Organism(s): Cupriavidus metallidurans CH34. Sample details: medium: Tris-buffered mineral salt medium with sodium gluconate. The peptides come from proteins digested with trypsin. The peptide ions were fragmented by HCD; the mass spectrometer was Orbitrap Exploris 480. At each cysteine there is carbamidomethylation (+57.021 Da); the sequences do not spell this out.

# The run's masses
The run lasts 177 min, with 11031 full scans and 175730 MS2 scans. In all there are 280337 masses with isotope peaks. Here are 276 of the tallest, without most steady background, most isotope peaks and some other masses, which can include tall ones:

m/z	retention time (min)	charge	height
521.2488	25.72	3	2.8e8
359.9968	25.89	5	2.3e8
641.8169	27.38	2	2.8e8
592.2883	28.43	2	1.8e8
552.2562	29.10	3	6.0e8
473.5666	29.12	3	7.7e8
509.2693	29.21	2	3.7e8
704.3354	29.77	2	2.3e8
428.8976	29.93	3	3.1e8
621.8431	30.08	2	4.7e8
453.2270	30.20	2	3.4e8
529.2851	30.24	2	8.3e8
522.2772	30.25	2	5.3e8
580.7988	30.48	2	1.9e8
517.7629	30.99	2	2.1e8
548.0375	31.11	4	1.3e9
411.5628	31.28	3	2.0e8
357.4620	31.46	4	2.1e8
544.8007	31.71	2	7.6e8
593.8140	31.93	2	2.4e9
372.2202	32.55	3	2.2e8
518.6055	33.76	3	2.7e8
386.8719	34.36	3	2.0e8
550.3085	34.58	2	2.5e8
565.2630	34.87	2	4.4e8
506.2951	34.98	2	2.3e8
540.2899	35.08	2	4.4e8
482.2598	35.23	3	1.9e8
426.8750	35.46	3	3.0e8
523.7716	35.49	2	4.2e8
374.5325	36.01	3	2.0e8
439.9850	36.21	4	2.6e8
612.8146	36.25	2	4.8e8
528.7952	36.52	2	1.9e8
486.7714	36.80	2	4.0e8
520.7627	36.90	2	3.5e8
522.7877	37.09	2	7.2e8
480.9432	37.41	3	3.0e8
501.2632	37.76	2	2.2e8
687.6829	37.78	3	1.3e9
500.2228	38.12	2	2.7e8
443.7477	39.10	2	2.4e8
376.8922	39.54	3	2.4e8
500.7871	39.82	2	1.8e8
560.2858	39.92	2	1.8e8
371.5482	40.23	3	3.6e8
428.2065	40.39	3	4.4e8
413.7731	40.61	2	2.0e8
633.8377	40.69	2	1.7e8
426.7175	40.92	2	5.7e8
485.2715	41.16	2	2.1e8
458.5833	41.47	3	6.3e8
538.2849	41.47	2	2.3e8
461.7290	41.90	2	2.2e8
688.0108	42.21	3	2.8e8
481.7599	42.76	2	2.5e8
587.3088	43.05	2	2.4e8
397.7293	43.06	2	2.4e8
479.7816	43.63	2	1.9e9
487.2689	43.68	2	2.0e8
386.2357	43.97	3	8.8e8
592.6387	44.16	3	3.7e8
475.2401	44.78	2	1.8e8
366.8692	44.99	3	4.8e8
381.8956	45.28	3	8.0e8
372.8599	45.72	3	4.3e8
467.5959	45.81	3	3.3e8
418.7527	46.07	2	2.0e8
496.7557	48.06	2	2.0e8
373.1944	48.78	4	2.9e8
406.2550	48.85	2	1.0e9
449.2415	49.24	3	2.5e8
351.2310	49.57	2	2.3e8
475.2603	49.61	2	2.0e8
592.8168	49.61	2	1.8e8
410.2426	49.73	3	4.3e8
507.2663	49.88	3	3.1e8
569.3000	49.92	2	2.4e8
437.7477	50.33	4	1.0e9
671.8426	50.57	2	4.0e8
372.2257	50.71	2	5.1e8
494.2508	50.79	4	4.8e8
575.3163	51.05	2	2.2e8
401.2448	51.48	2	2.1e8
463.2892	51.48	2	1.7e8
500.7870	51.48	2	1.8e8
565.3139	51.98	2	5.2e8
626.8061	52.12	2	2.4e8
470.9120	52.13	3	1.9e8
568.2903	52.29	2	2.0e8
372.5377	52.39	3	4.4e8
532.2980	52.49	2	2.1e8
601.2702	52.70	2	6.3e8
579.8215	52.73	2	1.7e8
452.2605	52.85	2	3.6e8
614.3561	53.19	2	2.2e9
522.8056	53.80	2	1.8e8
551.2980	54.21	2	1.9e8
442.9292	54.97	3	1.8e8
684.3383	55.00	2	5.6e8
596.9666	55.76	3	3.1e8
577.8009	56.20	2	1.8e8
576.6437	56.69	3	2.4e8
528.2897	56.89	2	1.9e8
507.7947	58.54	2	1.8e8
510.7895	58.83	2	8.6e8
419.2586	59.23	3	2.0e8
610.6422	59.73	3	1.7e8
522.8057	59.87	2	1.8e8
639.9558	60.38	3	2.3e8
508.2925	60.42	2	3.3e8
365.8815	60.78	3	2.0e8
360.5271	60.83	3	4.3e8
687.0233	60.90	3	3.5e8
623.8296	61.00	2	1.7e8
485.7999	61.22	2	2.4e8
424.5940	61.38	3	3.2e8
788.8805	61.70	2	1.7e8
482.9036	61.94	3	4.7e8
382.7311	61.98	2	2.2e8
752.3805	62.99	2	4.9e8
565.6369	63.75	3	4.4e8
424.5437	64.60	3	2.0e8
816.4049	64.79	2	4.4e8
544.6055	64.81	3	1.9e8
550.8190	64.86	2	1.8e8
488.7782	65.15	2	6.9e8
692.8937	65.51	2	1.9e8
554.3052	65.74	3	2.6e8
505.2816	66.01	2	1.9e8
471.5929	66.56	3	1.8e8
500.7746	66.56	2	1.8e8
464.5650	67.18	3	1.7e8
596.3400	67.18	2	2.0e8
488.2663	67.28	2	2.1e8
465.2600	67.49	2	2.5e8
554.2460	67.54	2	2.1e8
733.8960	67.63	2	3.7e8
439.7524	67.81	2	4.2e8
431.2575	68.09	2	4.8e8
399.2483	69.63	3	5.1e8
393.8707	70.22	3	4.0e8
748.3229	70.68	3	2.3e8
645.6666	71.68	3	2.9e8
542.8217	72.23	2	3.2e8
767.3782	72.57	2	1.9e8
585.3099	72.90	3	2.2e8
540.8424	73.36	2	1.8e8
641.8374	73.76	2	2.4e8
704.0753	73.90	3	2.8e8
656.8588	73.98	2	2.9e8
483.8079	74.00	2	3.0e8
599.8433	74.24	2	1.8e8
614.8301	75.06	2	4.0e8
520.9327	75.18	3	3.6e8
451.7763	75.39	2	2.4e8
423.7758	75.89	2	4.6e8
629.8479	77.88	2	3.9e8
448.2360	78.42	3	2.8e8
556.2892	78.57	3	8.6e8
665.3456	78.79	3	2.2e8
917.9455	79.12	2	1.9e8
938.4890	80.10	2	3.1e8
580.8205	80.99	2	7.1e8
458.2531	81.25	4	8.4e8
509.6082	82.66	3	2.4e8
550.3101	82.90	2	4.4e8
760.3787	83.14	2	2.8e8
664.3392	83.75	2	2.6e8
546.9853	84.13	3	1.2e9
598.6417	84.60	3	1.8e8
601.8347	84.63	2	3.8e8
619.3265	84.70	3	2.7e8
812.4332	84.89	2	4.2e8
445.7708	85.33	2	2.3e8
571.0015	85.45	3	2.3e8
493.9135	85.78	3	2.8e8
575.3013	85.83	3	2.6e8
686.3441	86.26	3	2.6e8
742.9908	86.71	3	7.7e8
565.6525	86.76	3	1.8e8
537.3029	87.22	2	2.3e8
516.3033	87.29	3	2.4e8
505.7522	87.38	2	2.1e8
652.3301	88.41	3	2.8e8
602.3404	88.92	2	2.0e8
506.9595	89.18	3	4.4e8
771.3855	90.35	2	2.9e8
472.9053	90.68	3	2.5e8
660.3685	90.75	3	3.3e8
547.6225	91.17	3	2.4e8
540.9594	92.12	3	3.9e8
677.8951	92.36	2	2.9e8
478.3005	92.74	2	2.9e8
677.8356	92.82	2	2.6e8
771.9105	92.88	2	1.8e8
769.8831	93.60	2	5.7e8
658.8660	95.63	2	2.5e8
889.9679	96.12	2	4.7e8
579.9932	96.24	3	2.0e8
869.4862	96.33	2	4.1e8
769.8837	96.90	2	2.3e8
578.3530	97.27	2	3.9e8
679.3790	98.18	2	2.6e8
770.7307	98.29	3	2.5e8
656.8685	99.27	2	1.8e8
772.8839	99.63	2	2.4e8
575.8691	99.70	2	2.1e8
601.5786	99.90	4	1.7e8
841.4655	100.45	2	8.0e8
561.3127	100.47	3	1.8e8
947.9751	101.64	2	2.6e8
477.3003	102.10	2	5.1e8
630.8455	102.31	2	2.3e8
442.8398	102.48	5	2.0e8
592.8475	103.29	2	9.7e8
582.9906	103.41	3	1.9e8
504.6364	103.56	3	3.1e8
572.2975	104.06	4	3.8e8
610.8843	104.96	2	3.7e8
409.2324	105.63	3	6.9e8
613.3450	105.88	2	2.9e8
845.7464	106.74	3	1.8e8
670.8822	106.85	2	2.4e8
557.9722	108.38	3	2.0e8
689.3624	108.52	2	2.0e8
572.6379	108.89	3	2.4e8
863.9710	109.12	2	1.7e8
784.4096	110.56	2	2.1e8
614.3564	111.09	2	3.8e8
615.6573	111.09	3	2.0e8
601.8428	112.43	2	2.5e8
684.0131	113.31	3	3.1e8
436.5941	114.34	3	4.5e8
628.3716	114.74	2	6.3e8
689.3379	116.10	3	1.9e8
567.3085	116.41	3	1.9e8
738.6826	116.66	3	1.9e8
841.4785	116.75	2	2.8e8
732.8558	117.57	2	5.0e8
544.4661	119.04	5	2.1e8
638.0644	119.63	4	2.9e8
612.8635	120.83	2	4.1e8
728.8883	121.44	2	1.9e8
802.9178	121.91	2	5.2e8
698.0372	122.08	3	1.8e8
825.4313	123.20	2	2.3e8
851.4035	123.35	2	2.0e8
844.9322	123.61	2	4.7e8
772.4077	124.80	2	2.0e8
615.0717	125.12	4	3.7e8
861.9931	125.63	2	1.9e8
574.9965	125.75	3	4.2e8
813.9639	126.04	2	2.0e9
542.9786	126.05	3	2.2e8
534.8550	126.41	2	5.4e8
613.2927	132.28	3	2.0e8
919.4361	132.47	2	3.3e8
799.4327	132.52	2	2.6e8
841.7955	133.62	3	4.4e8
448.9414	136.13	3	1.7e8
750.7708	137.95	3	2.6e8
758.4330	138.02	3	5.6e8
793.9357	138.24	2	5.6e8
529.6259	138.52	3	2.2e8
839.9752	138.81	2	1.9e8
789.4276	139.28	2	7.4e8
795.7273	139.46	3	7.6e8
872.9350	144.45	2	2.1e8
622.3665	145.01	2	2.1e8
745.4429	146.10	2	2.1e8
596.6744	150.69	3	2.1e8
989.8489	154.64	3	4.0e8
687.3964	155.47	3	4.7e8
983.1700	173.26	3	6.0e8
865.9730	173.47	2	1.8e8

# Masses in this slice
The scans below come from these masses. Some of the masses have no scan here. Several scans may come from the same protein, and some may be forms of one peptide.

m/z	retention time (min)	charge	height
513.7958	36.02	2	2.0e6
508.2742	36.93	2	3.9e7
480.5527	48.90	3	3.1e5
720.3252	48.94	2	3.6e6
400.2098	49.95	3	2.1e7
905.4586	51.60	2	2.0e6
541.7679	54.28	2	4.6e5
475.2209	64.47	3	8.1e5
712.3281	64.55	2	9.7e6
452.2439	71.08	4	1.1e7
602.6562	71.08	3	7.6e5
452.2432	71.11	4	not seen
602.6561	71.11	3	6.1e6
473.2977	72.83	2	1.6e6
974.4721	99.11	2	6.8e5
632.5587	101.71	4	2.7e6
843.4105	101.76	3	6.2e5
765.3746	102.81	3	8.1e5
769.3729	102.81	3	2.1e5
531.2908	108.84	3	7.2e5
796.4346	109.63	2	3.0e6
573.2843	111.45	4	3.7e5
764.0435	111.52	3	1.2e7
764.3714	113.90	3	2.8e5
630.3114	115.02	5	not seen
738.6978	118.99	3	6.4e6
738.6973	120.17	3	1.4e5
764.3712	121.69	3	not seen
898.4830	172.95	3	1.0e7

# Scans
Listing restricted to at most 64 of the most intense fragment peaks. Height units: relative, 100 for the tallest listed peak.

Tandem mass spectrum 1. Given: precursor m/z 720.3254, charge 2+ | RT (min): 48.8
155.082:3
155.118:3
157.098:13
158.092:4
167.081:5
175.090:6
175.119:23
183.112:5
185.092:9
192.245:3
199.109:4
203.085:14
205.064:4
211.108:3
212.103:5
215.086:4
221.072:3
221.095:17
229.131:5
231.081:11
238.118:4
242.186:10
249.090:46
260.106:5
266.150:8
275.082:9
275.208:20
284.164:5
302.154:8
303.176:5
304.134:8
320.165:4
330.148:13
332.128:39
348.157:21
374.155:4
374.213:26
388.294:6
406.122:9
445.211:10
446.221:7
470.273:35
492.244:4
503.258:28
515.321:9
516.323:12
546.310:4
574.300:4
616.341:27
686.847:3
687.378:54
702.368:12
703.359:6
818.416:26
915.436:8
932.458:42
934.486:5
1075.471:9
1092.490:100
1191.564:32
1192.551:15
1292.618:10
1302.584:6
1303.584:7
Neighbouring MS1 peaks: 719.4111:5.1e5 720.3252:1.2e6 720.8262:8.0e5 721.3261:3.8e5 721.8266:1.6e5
Peak annotations: [(175.119, "y_1"), (303.176, "y_3"), (374.213, "y_4"), (503.258, "y_5"), (616.341, "y_6"), (687.378, "y_7"), (818.416, "y_8"), (932.458, "y_9"), (1092.490, "y_10"), (1191.564, "y_11"), (1292.618, "y_12"), (249.090, "b_2"), (348.157, "b_3"), (158.092, "y_1-NH3"), (229.131, "y_2-NH3"), (915.436, "y_9-NH3"), (1075.471, "y_10-NH3"), (185.092, "b_2-CH4SO"), (231.081, "b_2-H2O"), (330.148, "b_3-H2O"), (221.095, "a_2"), (320.165, "a_3"), (175.090, "MA-CO internal"), (203.085, "MA internal"), (260.106, "VC internal"), (275.082, "CN internal"), (406.122, "CNM internal"), (445.211, "MAIE internal")]
Best candidate: M[Oxidation]TVCNMAIEAGAR - 99%
Source protein: 3-isopropylmalate dehydratase large subunit (leuC, Q1LKH4)

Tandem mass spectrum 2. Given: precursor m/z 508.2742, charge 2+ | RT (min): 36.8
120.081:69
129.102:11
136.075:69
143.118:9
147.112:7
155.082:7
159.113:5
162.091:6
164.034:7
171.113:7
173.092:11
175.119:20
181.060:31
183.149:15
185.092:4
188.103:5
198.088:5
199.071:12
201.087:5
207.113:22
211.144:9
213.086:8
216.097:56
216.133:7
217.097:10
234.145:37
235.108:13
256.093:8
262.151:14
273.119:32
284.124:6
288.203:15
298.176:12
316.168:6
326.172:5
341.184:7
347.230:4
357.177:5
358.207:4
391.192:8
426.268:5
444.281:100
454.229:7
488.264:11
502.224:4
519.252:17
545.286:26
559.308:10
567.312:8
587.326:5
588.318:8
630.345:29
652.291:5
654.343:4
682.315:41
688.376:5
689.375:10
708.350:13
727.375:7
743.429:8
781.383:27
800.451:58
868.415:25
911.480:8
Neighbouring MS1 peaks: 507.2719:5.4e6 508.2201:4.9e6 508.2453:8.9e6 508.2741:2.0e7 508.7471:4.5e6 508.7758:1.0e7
Peak annotations: [(147.112, "y_1"), (234.145, "y_2"), (347.230, "y_3"), (444.281, "y_4"), (559.308, "y_5"), (630.345, "y_6"), (743.429, "y_7"), (800.451, "y_8"), (216.097, "b_2"), (273.119, "b_3"), (129.102, "y_1-H2O"), (216.133, "y_2-H2O"), (426.268, "y_4-H2O"), (911.480, "y_9-NH3"), (198.088, "b_2-H2O"), (199.071, "b_2-NH3"), (256.093, "b_3-NH3"), (652.291, "b_7-NH3"), (188.103, "a_2"), (284.124, "ADP internal"), (298.176, "PIS internal"), (326.172, "DPI internal"), (357.177, "GIAD internal")]
Best candidate: SQGIADPISK - 99%
Source protein: 3-isopropylmalate dehydratase large subunit (leuC, Q1LKH4)

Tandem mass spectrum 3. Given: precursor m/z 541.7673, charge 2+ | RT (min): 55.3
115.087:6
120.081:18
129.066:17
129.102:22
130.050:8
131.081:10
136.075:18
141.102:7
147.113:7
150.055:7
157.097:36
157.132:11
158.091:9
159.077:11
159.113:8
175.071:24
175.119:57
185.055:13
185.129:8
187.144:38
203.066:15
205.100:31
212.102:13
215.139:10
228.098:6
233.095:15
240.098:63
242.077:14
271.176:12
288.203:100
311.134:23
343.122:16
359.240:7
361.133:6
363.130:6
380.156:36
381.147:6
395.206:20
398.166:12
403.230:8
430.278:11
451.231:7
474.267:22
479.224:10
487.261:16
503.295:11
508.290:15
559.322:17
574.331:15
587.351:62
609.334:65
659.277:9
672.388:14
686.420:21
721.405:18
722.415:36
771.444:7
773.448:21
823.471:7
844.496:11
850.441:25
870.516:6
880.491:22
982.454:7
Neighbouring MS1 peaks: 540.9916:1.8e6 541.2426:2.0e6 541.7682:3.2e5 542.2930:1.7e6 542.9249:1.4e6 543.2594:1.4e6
Peak annotations: [(175.119, "y_1"), (288.203, "y_2"), (359.240, "y_3"), (503.295, "y_5"), (574.331, "y_6"), (721.405, "y_7"), (850.441, "y_8"), (233.095, "b_2"), (158.091, "y_1-NH3"), (271.176, "y_2-NH3"), (205.100, "a_2"), (120.081, "immonium F")]
Best candidate: TMEFAGSAIR - 99%
Source protein: 3-isopropylmalate dehydratase large subunit (leuC, Q1LKH4)

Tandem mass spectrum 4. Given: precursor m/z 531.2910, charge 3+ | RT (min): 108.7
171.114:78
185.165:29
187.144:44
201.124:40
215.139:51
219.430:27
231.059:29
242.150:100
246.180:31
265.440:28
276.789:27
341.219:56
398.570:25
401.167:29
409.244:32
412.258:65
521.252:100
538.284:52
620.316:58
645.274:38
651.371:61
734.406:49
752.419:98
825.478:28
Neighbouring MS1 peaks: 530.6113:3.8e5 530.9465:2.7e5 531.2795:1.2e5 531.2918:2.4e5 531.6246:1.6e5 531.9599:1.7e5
Peak annotations: [(246.180, "y_2"), (409.244, "y_3"), (538.284, "y_4"), (651.371, "y_5"), (752.419, "y_6"), (242.150, "b_3"), (341.219, "b_4"), (412.258, "b_5"), (734.406, "y_6-H2O"), (171.114, "GL internal"), (187.144, "TL-CO internal"), (201.124, "VT internal"), (215.139, "TL internal"), (231.059, "DD internal"), (401.167, "AVDD internal")]
Best candidate: AGLVAVDDVTLEYVK - 99%
Source protein: 3-isopropylmalate dehydratase large subunit (leuC, Q1LKH4)

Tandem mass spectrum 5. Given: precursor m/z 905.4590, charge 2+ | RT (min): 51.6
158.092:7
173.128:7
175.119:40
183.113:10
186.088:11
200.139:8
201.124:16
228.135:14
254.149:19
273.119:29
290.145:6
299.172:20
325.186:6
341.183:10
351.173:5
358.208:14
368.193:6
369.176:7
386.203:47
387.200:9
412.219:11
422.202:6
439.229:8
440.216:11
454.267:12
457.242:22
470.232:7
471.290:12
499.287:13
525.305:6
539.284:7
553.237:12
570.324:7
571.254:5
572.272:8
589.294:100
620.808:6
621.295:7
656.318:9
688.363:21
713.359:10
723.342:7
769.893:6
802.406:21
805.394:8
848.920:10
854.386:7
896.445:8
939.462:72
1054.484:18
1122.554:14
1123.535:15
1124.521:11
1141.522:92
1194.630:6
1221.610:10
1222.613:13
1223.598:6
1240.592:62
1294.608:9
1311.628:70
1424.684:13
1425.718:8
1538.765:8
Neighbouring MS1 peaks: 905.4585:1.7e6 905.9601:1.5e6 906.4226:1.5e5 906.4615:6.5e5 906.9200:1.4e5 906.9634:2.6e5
Peak annotations: [(175.119, "y_1"), (290.145, "y_2"), (589.294, "y_5"), (688.363, "y_6"), (802.406, "y_7"), (939.462, "y_8"), (470.232, "y_8++"), (1054.484, "y_9"), (1141.522, "y_10"), (1240.592, "y_11"), (1311.628, "y_12"), (656.318, "y_12++"), (1538.765, "y_14"), (805.394, "y_15++"), (848.920, "y_16++"), (201.124, "b_2"), (386.203, "b_4"), (499.287, "b_5"), (570.324, "b_6"), (1122.554, "b_11"), (1221.610, "b_12"), (158.092, "y_1-NH3"), (273.119, "y_2-NH3"), (572.272, "y_5-NH3"), (1294.608, "y_12-NH3"), (183.113, "b_2-H2O"), (254.149, "b_3-H2O"), (368.193, "b_4-H2O"), (369.176, "b_4-NH3"), (173.128, "a_2"), (358.208, "a_4"), (471.290, "a_5"), (896.445, "precursor-H2O++"), (186.088, "AN internal"), (200.139, "NL-CO internal"), (228.135, "NL internal"), (299.172, "ANL internal"), (412.219, "NVPT internal"), (1222.613, "b_12 M+1")]
Best candidate: ISANLAVSDHNVPTTDR - 99%
Source protein: 3-isopropylmalate dehydratase large subunit (leuC, Q1LKH4)

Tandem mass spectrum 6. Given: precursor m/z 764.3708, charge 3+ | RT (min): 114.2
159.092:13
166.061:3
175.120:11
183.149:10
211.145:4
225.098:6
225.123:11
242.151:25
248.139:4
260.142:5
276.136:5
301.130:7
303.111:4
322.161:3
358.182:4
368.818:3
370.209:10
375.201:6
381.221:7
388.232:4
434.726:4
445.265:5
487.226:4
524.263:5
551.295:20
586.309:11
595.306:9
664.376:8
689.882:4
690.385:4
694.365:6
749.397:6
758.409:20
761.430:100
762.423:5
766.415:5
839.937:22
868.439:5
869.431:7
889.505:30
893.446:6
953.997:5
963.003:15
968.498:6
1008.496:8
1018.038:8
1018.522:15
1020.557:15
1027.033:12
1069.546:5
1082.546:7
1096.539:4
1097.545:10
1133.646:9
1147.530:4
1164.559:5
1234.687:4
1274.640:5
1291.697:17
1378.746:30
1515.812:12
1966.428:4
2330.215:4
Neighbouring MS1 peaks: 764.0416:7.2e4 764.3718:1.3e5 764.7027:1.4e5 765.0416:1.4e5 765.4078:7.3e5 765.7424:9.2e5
Peak annotations: [(175.120, "y_1"), (524.263, "y_3"), (595.306, "y_4"), (694.365, "y_5"), (1008.496, "y_8"), (586.309, "b_5"), (869.431, "b_8"), (968.498, "b_9"), (1097.545, "b_10"), (1069.546, "a_10"), (159.092, "immonium W")]
Best candidate: NRPFAPQ[Deamidated]GVEWDQAVAYWR - 55% or N[Deamidated]RPFAPQGVEWDQAVAYWR - 25% or something unlisted - 20%
Same sequence; the site is what is uncertain.
Source protein: 3-isopropylmalate dehydratase large subunit (leuC, Q1LKH4), if the peptide is right

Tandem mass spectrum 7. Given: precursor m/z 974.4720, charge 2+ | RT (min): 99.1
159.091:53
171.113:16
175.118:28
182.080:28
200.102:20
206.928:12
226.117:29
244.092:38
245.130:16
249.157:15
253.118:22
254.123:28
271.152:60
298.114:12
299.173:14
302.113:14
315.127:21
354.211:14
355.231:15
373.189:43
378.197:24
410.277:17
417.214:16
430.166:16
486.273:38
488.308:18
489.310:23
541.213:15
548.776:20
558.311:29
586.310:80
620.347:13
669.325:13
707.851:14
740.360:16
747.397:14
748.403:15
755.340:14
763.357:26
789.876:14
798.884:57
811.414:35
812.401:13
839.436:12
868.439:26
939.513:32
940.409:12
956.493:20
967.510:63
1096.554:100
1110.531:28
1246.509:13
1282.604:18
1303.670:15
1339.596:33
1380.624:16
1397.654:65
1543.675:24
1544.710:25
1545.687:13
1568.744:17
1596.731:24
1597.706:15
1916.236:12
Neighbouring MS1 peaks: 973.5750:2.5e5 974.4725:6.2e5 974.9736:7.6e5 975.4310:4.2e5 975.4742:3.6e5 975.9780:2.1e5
Peak annotations: [(182.080, "y_1"), (253.118, "y_2"), (271.152, "b_2"), (586.310, "b_5"), (811.414, "b_7"), (868.439, "b_8"), (967.510, "b_9"), (1096.554, "b_10"), (548.776, "b_10++"), (1397.654, "b_12"), (763.357, "b_13++"), (1596.731, "b_14"), (798.884, "b_14++"), (254.123, "b_2-NH3"), (1380.624, "b_12-NH3"), (789.876, "b_14-H2O++"), (558.311, "a_5"), (939.513, "a_9"), (1568.744, "a_14"), (171.113, "AV internal"), (200.102, "QA internal"), (226.117, "PQ internal"), (244.092, "DQ internal"), (245.130, "PF internal"), (302.113, "WD internal"), (315.127, "DQA internal"), (159.091, "immonium W")]
Best candidate: NRPFAPQGVEWDQAVAY - 99%
Source protein: 3-isopropylmalate dehydratase large subunit (leuC, Q1LKH4)

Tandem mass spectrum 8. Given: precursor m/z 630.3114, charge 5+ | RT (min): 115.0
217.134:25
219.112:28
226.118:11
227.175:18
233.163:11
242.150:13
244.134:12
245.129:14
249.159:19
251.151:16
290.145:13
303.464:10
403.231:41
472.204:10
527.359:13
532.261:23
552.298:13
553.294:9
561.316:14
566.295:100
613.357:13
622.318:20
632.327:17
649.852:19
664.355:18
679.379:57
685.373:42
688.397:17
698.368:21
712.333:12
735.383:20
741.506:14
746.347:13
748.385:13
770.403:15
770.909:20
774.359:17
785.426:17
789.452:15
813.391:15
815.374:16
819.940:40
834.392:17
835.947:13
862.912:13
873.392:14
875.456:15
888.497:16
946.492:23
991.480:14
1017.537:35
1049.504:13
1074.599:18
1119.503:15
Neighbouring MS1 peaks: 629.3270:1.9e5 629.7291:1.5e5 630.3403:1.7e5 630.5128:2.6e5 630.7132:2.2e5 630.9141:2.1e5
Peak annotations: [(290.145, "y_2"), (403.231, "y_3"), (566.295, "y_4"), (679.379, "y_5"), (991.480, "b_16++"), (1119.503, "b_19-NH3++")]
Best candidate: TLYDKLWDDHTVHVEEDGTTLLYIDR - 60% or something unlisted - 40%
Source protein: 3-isopropylmalate dehydratase large subunit (leuC, Q1LKH4), if the peptide is right

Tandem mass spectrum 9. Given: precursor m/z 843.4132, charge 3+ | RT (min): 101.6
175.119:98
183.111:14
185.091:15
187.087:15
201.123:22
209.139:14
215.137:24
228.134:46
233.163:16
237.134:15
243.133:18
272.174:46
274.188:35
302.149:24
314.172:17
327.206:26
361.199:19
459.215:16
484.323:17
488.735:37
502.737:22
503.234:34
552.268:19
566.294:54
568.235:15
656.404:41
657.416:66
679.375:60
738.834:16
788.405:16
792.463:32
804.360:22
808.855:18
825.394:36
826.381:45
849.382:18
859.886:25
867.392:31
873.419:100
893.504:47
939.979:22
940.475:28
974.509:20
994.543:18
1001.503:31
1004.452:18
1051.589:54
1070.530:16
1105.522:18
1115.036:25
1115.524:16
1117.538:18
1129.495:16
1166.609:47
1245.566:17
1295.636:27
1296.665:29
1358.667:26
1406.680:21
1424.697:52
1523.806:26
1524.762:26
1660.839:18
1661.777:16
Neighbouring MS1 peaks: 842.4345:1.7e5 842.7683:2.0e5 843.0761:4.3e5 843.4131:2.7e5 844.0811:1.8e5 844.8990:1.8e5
Peak annotations: [(175.119, "y_1"), (566.294, "y_4"), (679.375, "y_5"), (792.463, "y_6"), (893.504, "y_7"), (994.543, "y_8"), (1051.589, "y_9"), (1166.609, "y_10"), (1295.636, "y_11"), (1424.697, "y_12"), (1660.839, "y_14"), (867.392, "b_7"), (1004.452, "b_8"), (502.737, "b_8++"), (552.268, "b_9++"), (738.834, "b_12++"), (1406.680, "y_12-H2O"), (1105.522, "y_19-H2O++"), (849.382, "b_7-H2O"), (808.855, "b_14-H2O++"), (272.174, "a_2"), (503.234, "b_8++ M+1")]
Best candidate: LWDDHTVHVEEDGTTLLYIDR at M+1 - 99%
Source protein: 3-isopropylmalate dehydratase large subunit (leuC, Q1LKH4)

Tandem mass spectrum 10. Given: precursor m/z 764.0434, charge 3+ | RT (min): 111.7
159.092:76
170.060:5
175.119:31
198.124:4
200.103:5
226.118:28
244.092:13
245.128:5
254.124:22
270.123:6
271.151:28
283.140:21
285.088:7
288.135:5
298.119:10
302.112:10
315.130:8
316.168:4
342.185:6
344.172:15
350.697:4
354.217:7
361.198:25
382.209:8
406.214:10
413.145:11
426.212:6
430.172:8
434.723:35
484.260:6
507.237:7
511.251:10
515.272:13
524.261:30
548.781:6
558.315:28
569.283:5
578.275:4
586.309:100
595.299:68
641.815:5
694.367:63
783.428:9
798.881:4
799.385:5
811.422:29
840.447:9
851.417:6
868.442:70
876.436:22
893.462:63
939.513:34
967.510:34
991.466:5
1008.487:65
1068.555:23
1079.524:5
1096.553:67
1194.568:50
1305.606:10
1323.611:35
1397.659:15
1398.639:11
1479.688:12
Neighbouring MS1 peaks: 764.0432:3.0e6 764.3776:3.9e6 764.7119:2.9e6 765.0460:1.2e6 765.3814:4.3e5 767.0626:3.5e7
Against scan 7, the neutral mass is about 342.18 Da heavier. Recurring here: that scan's b_5, b_7, b_8, b_9, b_10, b_10++, b_12 and b_14++. Moved by the same mass: scan 7's y_1 to 524.261 (y_3 here), y_2 to 595.299 (y_4 here).
Peak annotations: [(175.119, "y_1"), (361.198, "y_2"), (524.261, "y_3"), (595.299, "y_4"), (694.367, "y_5"), (893.462, "y_7"), (1008.487, "y_8"), (1194.568, "y_9"), (1323.611, "y_10"), (1479.688, "y_12"), (271.151, "b_2"), (515.272, "b_4"), (586.309, "b_5"), (342.185, "b_6++"), (811.422, "b_7"), (406.214, "b_7++"), (868.442, "b_8"), (434.723, "b_8++"), (967.510, "b_9"), (484.260, "b_9++"), (1096.553, "b_10"), (548.781, "b_10++"), (641.815, "b_11++"), (1397.659, "b_12"), (798.881, "b_14++"), (344.172, "y_2-NH3"), (507.237, "y_3-NH3"), (578.275, "y_4-NH3"), (876.436, "y_7-NH3"), (991.466, "y_8-NH3"), (1305.606, "y_10-H2O"), (254.124, "b_2-NH3"), (569.283, "b_5-NH3"), (851.417, "b_8-NH3"), (426.212, "b_8-NH3++"), (1079.524, "b_10-NH3"), (558.315, "a_5"), (783.428, "a_7"), (840.447, "a_8"), (939.513, "a_9"), (1068.555, "a_10"), (198.124, "PQ-CO internal"), (200.103, "QA internal"), (226.118, "PQ internal"), (244.092, "DQ internal"), (245.128, "PF internal"), (283.140, "PQG internal"), (302.112, "WD internal"), (315.130, "DQA internal"), (316.168, "PFA internal"), (382.209, "PQGV internal"), (430.172, "WDQ internal"), (511.251, "PQGVE internal"), (159.092, "immonium W"), (799.385, "b_14++ M+1")]
Best candidate: NRPFAPQGVEWDQAVAYWR - 99%
Source protein: 3-isopropylmalate dehydratase large subunit (leuC, Q1LKH4)

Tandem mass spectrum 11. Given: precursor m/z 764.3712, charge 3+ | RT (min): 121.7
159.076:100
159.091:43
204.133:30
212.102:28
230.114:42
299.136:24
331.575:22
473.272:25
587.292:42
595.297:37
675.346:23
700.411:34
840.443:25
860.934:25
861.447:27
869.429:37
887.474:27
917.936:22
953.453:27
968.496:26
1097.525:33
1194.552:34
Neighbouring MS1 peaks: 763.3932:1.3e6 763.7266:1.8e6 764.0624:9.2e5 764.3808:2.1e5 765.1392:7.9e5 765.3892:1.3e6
Against scan 10, the neutral mass is about 0.98 Da heavier. The peaks in common include that scan's y_4 and y_9. Shifted by that mass: scan 10's b_5 to 587.292, b_8 to 869.429, b_9 to 968.496, b_10 to 1097.525.
Peak annotations: [(595.297, "y_4"), (1194.552, "y_9"), (587.292, "b_5"), (869.429, "b_8"), (968.496, "b_9"), (1097.525, "b_10"), (953.453, "y_16-NH3++"), (159.091, "immonium W")]
Best candidate: N[Deamidated]RPFAPQGVEWDQAVAYWR - 85% or something unlisted - 15%
Source protein: 3-isopropylmalate dehydratase large subunit (leuC, Q1LKH4)

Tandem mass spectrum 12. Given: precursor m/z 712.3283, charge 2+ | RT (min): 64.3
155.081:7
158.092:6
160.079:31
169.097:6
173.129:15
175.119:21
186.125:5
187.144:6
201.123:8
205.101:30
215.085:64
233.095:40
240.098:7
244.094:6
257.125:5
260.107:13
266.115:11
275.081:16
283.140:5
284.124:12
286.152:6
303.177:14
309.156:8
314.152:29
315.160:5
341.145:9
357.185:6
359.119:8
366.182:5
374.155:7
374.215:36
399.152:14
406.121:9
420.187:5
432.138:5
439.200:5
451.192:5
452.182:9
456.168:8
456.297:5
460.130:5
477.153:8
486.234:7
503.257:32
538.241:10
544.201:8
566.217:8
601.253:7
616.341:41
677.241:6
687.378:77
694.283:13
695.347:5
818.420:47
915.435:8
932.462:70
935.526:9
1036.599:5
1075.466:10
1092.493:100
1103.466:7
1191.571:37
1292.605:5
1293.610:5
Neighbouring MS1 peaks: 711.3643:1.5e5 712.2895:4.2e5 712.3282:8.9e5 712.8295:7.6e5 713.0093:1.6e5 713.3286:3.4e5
Compared with scan 1, the neutral mass is about 15.99 Da lighter. Recurring here: that scan's y_5, y_6, y_7, y_8, y_9, y_10, y_11 and y_12. Moved by the same mass: scan 1's b_2 to 233.095.
Peak annotations: [(175.119, "y_1"), (303.177, "y_3"), (374.215, "y_4"), (503.257, "y_5"), (616.341, "y_6"), (687.378, "y_7"), (818.420, "y_8"), (932.462, "y_9"), (1092.493, "y_10"), (1191.571, "y_11"), (1292.605, "y_12"), (233.095, "b_2"), (158.092, "y_1-NH3"), (286.152, "y_3-NH3"), (357.185, "y_4-NH3"), (486.234, "y_5-NH3"), (915.435, "y_9-NH3"), (1075.466, "y_10-NH3"), (538.241, "y_10-NH3++"), (215.085, "b_2-H2O"), (314.152, "b_3-H2O"), (1103.466, "b_10-H2O"), (205.101, "a_2"), (173.129, "TV-CO internal"), (201.123, "TV internal"), (260.107, "VC internal"), (275.081, "CN internal"), (406.121, "CNM internal"), (1293.610, "y_12 M+1")]
Best candidate: MTVCNMAIEAGAR - 99%
Source protein: 3-isopropylmalate dehydratase large subunit (leuC, Q1LKH4)

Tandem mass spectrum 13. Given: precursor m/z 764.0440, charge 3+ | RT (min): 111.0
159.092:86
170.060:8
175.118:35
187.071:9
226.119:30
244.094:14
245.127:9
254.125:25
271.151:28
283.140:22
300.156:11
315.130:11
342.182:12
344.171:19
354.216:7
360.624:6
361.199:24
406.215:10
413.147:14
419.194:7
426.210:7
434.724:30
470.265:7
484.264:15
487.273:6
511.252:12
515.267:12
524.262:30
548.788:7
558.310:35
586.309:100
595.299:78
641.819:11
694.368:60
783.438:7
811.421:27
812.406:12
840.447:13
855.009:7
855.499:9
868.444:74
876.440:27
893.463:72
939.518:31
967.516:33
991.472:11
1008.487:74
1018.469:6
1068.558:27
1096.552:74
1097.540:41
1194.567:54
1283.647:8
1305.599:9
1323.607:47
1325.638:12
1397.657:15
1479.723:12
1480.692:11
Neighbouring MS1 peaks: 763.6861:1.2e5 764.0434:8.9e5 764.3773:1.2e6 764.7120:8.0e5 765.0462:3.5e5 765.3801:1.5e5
Same precursor as scan 10. Shared peaks include scan 10's y_2, y_3, y_4, y_5, y_7, y_8, y_9 and y_10.
Peak annotations: [(175.118, "y_1"), (361.199, "y_2"), (524.262, "y_3"), (595.299, "y_4"), (694.368, "y_5"), (893.463, "y_7"), (1008.487, "y_8"), (1194.567, "y_9"), (1323.607, "y_10"), (271.151, "b_2"), (515.267, "b_4"), (586.309, "b_5"), (342.182, "b_6++"), (811.421, "b_7"), (406.215, "b_7++"), (868.444, "b_8"), (434.724, "b_8++"), (967.516, "b_9"), (484.264, "b_9++"), (1096.552, "b_10"), (548.788, "b_10++"), (641.819, "b_11++"), (1397.657, "b_12"), (344.171, "y_2-NH3"), (876.440, "y_7-NH3"), (991.472, "y_8-NH3"), (1305.599, "y_10-H2O"), (254.125, "b_2-NH3"), (426.210, "b_8-NH3++"), (840.447, "a_8"), (939.518, "a_9"), (1068.558, "a_10"), (226.119, "PQ internal"), (244.094, "DQ internal"), (245.127, "PF internal"), (283.140, "PQG internal"), (315.130, "DQA internal"), (511.252, "PQGVE internal"), (159.092, "immonium W")]
Best candidate: NRPFAPQGVEWDQAVAYWR - 99%
Source protein: 3-isopropylmalate dehydratase large subunit (leuC, Q1LKH4)

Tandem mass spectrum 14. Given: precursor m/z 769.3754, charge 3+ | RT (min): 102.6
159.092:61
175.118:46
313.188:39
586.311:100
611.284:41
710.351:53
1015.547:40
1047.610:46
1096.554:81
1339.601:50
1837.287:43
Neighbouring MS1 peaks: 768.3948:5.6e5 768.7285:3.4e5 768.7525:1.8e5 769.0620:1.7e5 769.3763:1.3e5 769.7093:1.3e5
Peak annotations: [(175.118, "y_1"), (611.284, "y_4"), (710.351, "y_5"), (1339.601, "y_10"), (586.311, "b_5"), (1096.554, "b_10"), (159.092, "immonium W")]
Best candidate: NRPFAPQGVEWDQAVAYW[Oxidation]R - 40% or something unlisted - 60%
Source protein: 3-isopropylmalate dehydratase large subunit (leuC, Q1LKH4), if the peptide is right

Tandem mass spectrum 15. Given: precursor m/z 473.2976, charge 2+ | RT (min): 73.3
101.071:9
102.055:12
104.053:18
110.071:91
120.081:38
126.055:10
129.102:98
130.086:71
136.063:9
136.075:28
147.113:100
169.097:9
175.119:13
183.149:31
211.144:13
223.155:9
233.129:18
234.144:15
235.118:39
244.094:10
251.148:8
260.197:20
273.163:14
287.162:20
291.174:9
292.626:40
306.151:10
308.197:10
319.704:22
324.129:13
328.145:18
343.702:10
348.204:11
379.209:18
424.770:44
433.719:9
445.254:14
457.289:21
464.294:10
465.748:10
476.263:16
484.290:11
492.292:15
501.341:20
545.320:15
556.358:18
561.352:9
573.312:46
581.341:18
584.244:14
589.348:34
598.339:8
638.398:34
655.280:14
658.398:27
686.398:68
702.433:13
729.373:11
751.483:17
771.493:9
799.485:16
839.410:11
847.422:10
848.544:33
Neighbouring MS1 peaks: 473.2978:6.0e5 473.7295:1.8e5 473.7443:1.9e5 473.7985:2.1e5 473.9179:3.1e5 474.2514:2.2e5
Peak annotations: -
Best candidate: unknown

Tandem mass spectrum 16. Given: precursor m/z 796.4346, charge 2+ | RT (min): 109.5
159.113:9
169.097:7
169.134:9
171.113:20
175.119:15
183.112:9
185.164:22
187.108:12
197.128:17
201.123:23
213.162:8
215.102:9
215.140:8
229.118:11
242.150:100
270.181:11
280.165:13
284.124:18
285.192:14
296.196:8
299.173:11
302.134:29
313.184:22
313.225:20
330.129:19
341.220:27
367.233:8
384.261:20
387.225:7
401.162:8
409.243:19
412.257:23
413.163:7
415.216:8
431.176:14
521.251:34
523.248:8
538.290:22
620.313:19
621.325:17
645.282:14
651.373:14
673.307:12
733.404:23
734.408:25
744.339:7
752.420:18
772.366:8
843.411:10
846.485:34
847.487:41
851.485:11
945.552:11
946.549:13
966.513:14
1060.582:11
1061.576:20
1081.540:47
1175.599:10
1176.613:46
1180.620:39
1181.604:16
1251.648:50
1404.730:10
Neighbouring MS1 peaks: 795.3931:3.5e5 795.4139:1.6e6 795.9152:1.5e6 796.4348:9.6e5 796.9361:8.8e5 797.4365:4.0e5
Same neutral mass as scan 4, at another charge. The peaks in common include scan 4's b_3, b_4, b_5, y_3, y_4, y_5 and y_6.
Peak annotations: [(409.243, "y_3"), (538.290, "y_4"), (651.373, "y_5"), (752.420, "y_6"), (851.485, "y_7"), (966.513, "y_8"), (1081.540, "y_9"), (1180.620, "y_10"), (1251.648, "y_11"), (242.150, "b_3"), (341.220, "b_4"), (412.257, "b_5"), (521.251, "y_4-NH3"), (734.408, "y_6-H2O"), (313.225, "a_4"), (384.261, "a_5"), (270.181, "GLV internal"), (330.129, "VDD internal"), (431.176, "DDVT internal")]
Best candidate: AGLVAVDDVTLEYVK - 99%
Source protein: 3-isopropylmalate dehydratase large subunit (leuC, Q1LKH4)
Probable co-eluting peptide: VSDIDDVILVGGMTR (2+, m/z 795.41): y_1 175.119, b_2 187.108, b_3 302.134, b_4 415.216, y_7 733.404, b_7 744.339, y_8 846.485, y_9 945.552, y_10 1060.582

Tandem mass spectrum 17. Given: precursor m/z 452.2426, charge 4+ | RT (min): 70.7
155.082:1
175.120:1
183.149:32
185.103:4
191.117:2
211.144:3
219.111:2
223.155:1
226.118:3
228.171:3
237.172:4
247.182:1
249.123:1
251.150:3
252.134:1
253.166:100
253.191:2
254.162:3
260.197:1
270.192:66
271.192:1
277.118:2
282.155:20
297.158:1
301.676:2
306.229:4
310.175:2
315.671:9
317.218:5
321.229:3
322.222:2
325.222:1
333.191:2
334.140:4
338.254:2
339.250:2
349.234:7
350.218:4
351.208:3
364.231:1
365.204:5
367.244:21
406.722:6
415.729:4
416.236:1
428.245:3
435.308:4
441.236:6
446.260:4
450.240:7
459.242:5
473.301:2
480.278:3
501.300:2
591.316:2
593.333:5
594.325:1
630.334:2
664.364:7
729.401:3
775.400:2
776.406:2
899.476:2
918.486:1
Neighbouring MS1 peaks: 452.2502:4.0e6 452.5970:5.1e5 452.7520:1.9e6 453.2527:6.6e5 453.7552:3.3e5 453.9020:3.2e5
Peak annotations: [(260.197, "y_2"), (317.218, "y_3"), (446.260, "y_4"), (593.333, "y_5"), (664.364, "y_6"), (251.150, "b_2"), (364.231, "b_3"), (501.300, "b_4"), (630.334, "b_5"), (315.671, "b_5++"), (729.401, "b_6"), (365.204, "b_6++"), (415.729, "b_7++"), (459.242, "b_8++"), (428.245, "y_4-H2O"), (775.400, "y_7-NH3"), (406.722, "b_7-H2O++"), (899.476, "b_8-H2O"), (450.240, "b_8-H2O++"), (223.155, "a_2")]
Best candidate: HLLHEVTSPQAFEGLK - 99%
Source protein: 3-isopropylmalate dehydratase large subunit (leuC, Q1LKH4)

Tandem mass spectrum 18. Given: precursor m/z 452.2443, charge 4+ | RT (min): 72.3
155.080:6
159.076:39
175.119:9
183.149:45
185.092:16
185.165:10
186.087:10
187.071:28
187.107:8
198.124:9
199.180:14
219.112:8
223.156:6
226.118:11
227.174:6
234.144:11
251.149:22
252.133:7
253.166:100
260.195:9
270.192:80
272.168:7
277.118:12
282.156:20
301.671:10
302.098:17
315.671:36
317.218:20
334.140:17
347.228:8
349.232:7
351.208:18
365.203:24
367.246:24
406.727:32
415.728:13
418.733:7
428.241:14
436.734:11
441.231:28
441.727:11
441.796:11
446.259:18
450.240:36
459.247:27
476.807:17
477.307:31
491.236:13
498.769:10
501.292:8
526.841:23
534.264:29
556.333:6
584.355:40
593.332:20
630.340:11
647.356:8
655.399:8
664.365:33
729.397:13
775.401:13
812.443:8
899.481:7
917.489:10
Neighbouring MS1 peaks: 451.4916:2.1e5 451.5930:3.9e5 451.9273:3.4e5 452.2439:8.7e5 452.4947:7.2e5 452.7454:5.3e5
The same precursor as scan 17, but 2 min later. The peaks in common include that scan's b_6++, b_7++, b_8++, y_2, y_3, y_4, y_5 and y_6.
Peak annotations: [(260.195, "y_2"), (317.218, "y_3"), (446.259, "y_4"), (593.332, "y_5"), (664.365, "y_6"), (251.149, "b_2"), (501.292, "b_4"), (630.340, "b_5"), (315.671, "b_5++"), (729.397, "b_6"), (365.203, "b_6++"), (415.728, "b_7++"), (917.489, "b_8"), (459.247, "b_8++"), (775.401, "y_7-NH3"), (436.734, "y_8-NH3++"), (812.443, "b_7-H2O"), (406.727, "b_7-H2O++"), (899.481, "b_8-H2O"), (450.240, "b_8-H2O++"), (498.769, "b_9-H2O++"), (223.156, "a_2"), (334.140, "FEG internal")]
Best candidate: HLLHEVTSPQAFEGLK - 99%
Source protein: 3-isopropylmalate dehydratase large subunit (leuC, Q1LKH4)

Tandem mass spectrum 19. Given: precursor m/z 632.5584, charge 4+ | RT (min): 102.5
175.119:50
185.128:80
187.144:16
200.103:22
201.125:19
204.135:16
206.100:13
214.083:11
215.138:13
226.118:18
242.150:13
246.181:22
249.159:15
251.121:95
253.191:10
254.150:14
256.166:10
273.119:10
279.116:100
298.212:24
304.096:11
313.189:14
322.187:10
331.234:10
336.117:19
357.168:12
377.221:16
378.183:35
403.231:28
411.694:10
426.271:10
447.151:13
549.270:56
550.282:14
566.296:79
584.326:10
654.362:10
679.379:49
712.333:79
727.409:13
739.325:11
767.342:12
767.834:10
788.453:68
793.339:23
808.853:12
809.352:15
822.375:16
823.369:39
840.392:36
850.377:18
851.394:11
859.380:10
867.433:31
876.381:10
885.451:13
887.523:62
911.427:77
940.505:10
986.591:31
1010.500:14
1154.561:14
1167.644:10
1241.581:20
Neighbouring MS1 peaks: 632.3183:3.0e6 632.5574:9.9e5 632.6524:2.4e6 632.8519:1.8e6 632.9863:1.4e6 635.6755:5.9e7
Peak annotations: [(175.119, "y_1"), (403.231, "y_3"), (566.296, "y_4"), (679.379, "y_5"), (767.342, "b_13++"), (273.119, "y_2-NH3"), (549.270, "y_4-NH3"), (808.853, "b_14-H2O++"), (859.380, "b_15-H2O++"), (809.352, "b_14-H2O++ M+1")]
Best candidate: LWDDHTVHVEEDGTTLLYIDR - 90%
Source protein: 3-isopropylmalate dehydratase large subunit (leuC, Q1LKH4)
Probable co-eluting peptide: IAIAGPMSGSVAQYGDMVK (3+, m/z 632.32): b_2 185.128, y_2 246.181, b_3 298.212, y_3 377.221, b_5 426.271, b_7 654.362, y_6 712.333, y_7 840.392, b_10 885.451, y_8 911.427, y_9 1010.500, y_11 1154.561, y_12 1241.581

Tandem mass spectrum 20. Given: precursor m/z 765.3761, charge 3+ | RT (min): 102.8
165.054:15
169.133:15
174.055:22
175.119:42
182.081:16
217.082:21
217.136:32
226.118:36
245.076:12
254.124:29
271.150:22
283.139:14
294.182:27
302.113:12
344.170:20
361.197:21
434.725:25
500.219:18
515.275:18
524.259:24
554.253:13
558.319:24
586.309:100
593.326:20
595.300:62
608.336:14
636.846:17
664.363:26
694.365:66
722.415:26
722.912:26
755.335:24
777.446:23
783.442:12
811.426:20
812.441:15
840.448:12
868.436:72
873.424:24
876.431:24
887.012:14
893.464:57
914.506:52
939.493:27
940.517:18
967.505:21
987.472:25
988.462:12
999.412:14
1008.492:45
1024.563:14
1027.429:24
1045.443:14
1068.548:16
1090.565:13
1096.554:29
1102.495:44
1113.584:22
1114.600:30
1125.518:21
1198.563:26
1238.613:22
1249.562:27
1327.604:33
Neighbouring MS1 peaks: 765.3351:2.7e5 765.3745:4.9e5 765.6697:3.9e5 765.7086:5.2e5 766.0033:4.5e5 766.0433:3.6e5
Compared with scan 13, this peptide measures about 4.00 Da heavier. Recurring here: that scan's b_10, y_1, y_2, y_3, y_4, y_5, y_7 and y_8. Moved by the same mass: scan 13's y_9 to 1198.563, y_10 to 1327.604.
Peak annotations: [(175.119, "y_1"), (361.197, "y_2"), (524.259, "y_3"), (595.300, "y_4"), (694.365, "y_5"), (893.464, "y_7"), (1008.492, "y_8"), (1198.563, "y_9"), (1327.604, "y_10"), (271.150, "b_2"), (515.275, "b_4"), (586.309, "b_5"), (811.426, "b_7"), (868.436, "b_8"), (434.725, "b_8++"), (967.505, "b_9"), (1096.554, "b_10"), (344.170, "y_2-NH3"), (876.431, "y_7-NH3"), (254.124, "b_2-NH3"), (840.448, "a_8"), (226.118, "PQ internal"), (283.139, "PQG internal")]
Best candidate: NRPFAPQGVEW[Trp->Kynurenin]DQAVAYWR - 90%
Source protein: 3-isopropylmalate dehydratase large subunit (leuC, Q1LKH4)

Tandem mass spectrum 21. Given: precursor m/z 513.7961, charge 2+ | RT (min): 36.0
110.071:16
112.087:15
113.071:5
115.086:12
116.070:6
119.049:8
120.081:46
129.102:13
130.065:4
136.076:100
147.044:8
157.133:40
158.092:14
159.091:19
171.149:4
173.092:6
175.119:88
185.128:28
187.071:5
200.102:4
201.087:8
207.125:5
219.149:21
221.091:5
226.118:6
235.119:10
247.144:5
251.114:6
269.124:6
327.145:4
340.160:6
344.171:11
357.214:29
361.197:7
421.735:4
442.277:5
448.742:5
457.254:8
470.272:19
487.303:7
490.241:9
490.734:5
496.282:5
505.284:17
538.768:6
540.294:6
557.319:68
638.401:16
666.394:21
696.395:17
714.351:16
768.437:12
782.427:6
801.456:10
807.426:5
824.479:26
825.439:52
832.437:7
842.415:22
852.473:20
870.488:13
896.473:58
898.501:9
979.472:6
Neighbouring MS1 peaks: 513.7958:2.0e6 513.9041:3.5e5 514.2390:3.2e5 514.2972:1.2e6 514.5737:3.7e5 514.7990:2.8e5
Peak annotations: [(175.119, "y_1"), (361.197, "y_2"), (557.319, "y_4"), (357.214, "y_5++"), (421.735, "y_6++"), (457.254, "y_7++"), (185.128, "b_2"), (470.272, "b_4"), (666.394, "b_6"), (852.473, "b_7"), (158.092, "y_1-NH3"), (344.171, "y_2-NH3"), (540.294, "y_4-NH3"), (696.395, "y_5-NH3"), (825.439, "y_6-NH3"), (896.473, "y_7-NH3"), (448.742, "y_7-NH3++"), (157.133, "a_2"), (442.277, "a_4"), (638.401, "a_6"), (824.479, "a_7"), (505.284, "precursor-NH3++"), (173.092, "AE-CO internal"), (201.087, "AE internal"), (112.087, "immonium R-NH3"), (159.091, "immonium W")]
Best candidate: LAERPVWR - 99%
Source protein: 3-isopropylmalate dehydratase large subunit (leuC, Q1LKH4)

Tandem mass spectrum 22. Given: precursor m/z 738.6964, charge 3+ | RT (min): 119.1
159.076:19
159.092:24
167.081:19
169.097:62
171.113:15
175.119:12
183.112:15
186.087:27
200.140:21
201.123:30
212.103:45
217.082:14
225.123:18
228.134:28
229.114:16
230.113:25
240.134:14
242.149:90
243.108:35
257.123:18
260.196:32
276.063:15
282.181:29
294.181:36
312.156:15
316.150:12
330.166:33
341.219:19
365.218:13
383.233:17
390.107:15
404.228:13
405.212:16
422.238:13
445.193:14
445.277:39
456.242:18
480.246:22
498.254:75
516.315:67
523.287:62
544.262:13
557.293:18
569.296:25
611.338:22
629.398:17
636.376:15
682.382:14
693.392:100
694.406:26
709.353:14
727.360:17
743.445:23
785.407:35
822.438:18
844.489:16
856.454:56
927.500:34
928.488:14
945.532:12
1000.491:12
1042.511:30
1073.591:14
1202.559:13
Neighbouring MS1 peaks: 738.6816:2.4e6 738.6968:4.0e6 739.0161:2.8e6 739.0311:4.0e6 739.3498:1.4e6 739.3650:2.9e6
Peak annotations: [(294.181, "y_2"), (422.238, "y_3"), (523.287, "y_4"), (636.376, "y_5"), (693.392, "y_6"), (856.454, "y_7"), (927.500, "y_8"), (1042.511, "y_9"), (1202.559, "y_10"), (242.149, "b_2"), (341.219, "b_3"), (456.242, "b_4"), (557.293, "b_5"), (785.407, "b_7"), (404.228, "y_3-H2O"), (405.212, "y_3-NH3"), (225.123, "b_2-NH3"), (312.156, "DTL-H2O internal"), (316.150, "VDT internal"), (330.166, "DTL internal"), (390.107, "NCD internal"), (445.193, "DTLD internal")]
Best candidate: LQVDTLDLNCDAYGITQFK - 99%
Source protein: 3-isopropylmalate dehydratase large subunit (leuC, Q1LKH4)

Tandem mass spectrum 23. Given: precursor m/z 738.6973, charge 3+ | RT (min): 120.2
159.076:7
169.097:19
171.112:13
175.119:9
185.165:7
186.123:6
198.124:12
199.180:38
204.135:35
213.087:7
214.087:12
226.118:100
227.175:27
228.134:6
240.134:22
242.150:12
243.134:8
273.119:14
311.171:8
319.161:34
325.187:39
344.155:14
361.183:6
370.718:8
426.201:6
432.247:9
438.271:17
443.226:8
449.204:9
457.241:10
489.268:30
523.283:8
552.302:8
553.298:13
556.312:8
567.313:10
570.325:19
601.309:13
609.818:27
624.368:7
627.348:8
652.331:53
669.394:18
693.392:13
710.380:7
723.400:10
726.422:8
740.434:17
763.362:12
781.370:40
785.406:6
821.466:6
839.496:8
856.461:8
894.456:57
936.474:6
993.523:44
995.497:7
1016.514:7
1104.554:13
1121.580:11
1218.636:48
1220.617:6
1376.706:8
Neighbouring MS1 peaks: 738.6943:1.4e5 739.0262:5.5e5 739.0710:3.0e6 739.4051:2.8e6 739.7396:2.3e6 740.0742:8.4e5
The same precursor as scan 22. The peaks in common include that scan's b_2, b_7, y_4, y_6 and y_7.
Peak annotations: [(523.283, "y_4"), (693.392, "y_6"), (856.461, "y_7"), (242.150, "b_2"), (785.406, "b_7"), (995.497, "b_9-NH3")]
Best candidate: LQVDTLDLNCDAYGITQFK - 90%
Source protein: 3-isopropylmalate dehydratase large subunit (leuC, Q1LKH4)
Probable co-eluting peptide: LLASNAVAVSAPQVIEYGIDGK (3+, m/z 739.07): y_2 204.135, b_2 227.175, y_3 319.161, y_4 432.247, y_5 489.268, b_6 570.325, y_6 652.331, b_7 669.394, b_8 740.434, y_7 781.370, b_9 839.496, y_8 894.456, y_9 993.523, y_10 1121.580, y_11 1218.636, y_13 1376.706

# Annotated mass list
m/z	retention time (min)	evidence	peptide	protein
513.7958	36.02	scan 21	LAERPVWR	leuC
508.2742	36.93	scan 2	SQGIADPISK	leuC
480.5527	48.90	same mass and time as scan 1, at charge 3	M[Oxidation]TVCNMAIEAGAR	leuC
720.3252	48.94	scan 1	M[Oxidation]TVCNMAIEAGAR	leuC
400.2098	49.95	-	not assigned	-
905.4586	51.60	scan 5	ISANLAVSDHNVPTTDR	leuC
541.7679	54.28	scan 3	TMEFAGSAIR	leuC
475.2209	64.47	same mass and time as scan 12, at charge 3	MTVCNMAIEAGAR	leuC
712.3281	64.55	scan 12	MTVCNMAIEAGAR	leuC
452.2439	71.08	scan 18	HLLHEVTSPQAFEGLK	leuC
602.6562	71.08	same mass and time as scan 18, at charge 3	HLLHEVTSPQAFEGLK	leuC
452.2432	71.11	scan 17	HLLHEVTSPQAFEGLK	leuC
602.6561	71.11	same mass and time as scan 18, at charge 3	HLLHEVTSPQAFEGLK	leuC
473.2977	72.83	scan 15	not assigned	-
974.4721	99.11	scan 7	NRPFAPQGVEWDQAVAY	leuC
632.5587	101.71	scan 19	LWDDHTVHVEEDGTTLLYIDR	leuC
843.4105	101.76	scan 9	LWDDHTVHVEEDGTTLLYIDR at M+1	leuC
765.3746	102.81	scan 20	NRPFAPQGVEW[Trp->Kynurenin]DQAVAYWR	leuC
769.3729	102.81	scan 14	NRPFAPQGVEWDQAVAYW[Oxidation]R (only a guess)	leuC, if the peptide is right
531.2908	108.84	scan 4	AGLVAVDDVTLEYVK	leuC
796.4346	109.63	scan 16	AGLVAVDDVTLEYVK	leuC
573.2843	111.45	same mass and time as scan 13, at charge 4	NRPFAPQGVEWDQAVAYWR	leuC
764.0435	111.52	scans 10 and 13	NRPFAPQGVEWDQAVAYWR	leuC
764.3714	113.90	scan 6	NRPFAPQ[Deamidated]GVEWDQAVAYWR (uncertain)	leuC, if the peptide is right
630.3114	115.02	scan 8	TLYDKLWDDHTVHVEEDGTTLLYIDR (uncertain)	leuC, if the peptide is right
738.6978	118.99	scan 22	LQVDTLDLNCDAYGITQFK	leuC
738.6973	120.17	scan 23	LQVDTLDLNCDAYGITQFK	leuC
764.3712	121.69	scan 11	N[Deamidated]RPFAPQGVEWDQAVAYWR	leuC
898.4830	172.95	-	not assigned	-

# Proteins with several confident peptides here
- Scans 1, 2, 3, 4, 5, 7, 9, 10, 11, 12, 13, 16, 17, 18, 19, 20, 21, 22 and 23: 11 peptides of 3-isopropylmalate dehydratase large subunit (leuC, Q1LKH4). These scans cover residues 9-99, 200-209 and 217-263 of its 469 residues. Scans 6, 8 and 14 may belong here too.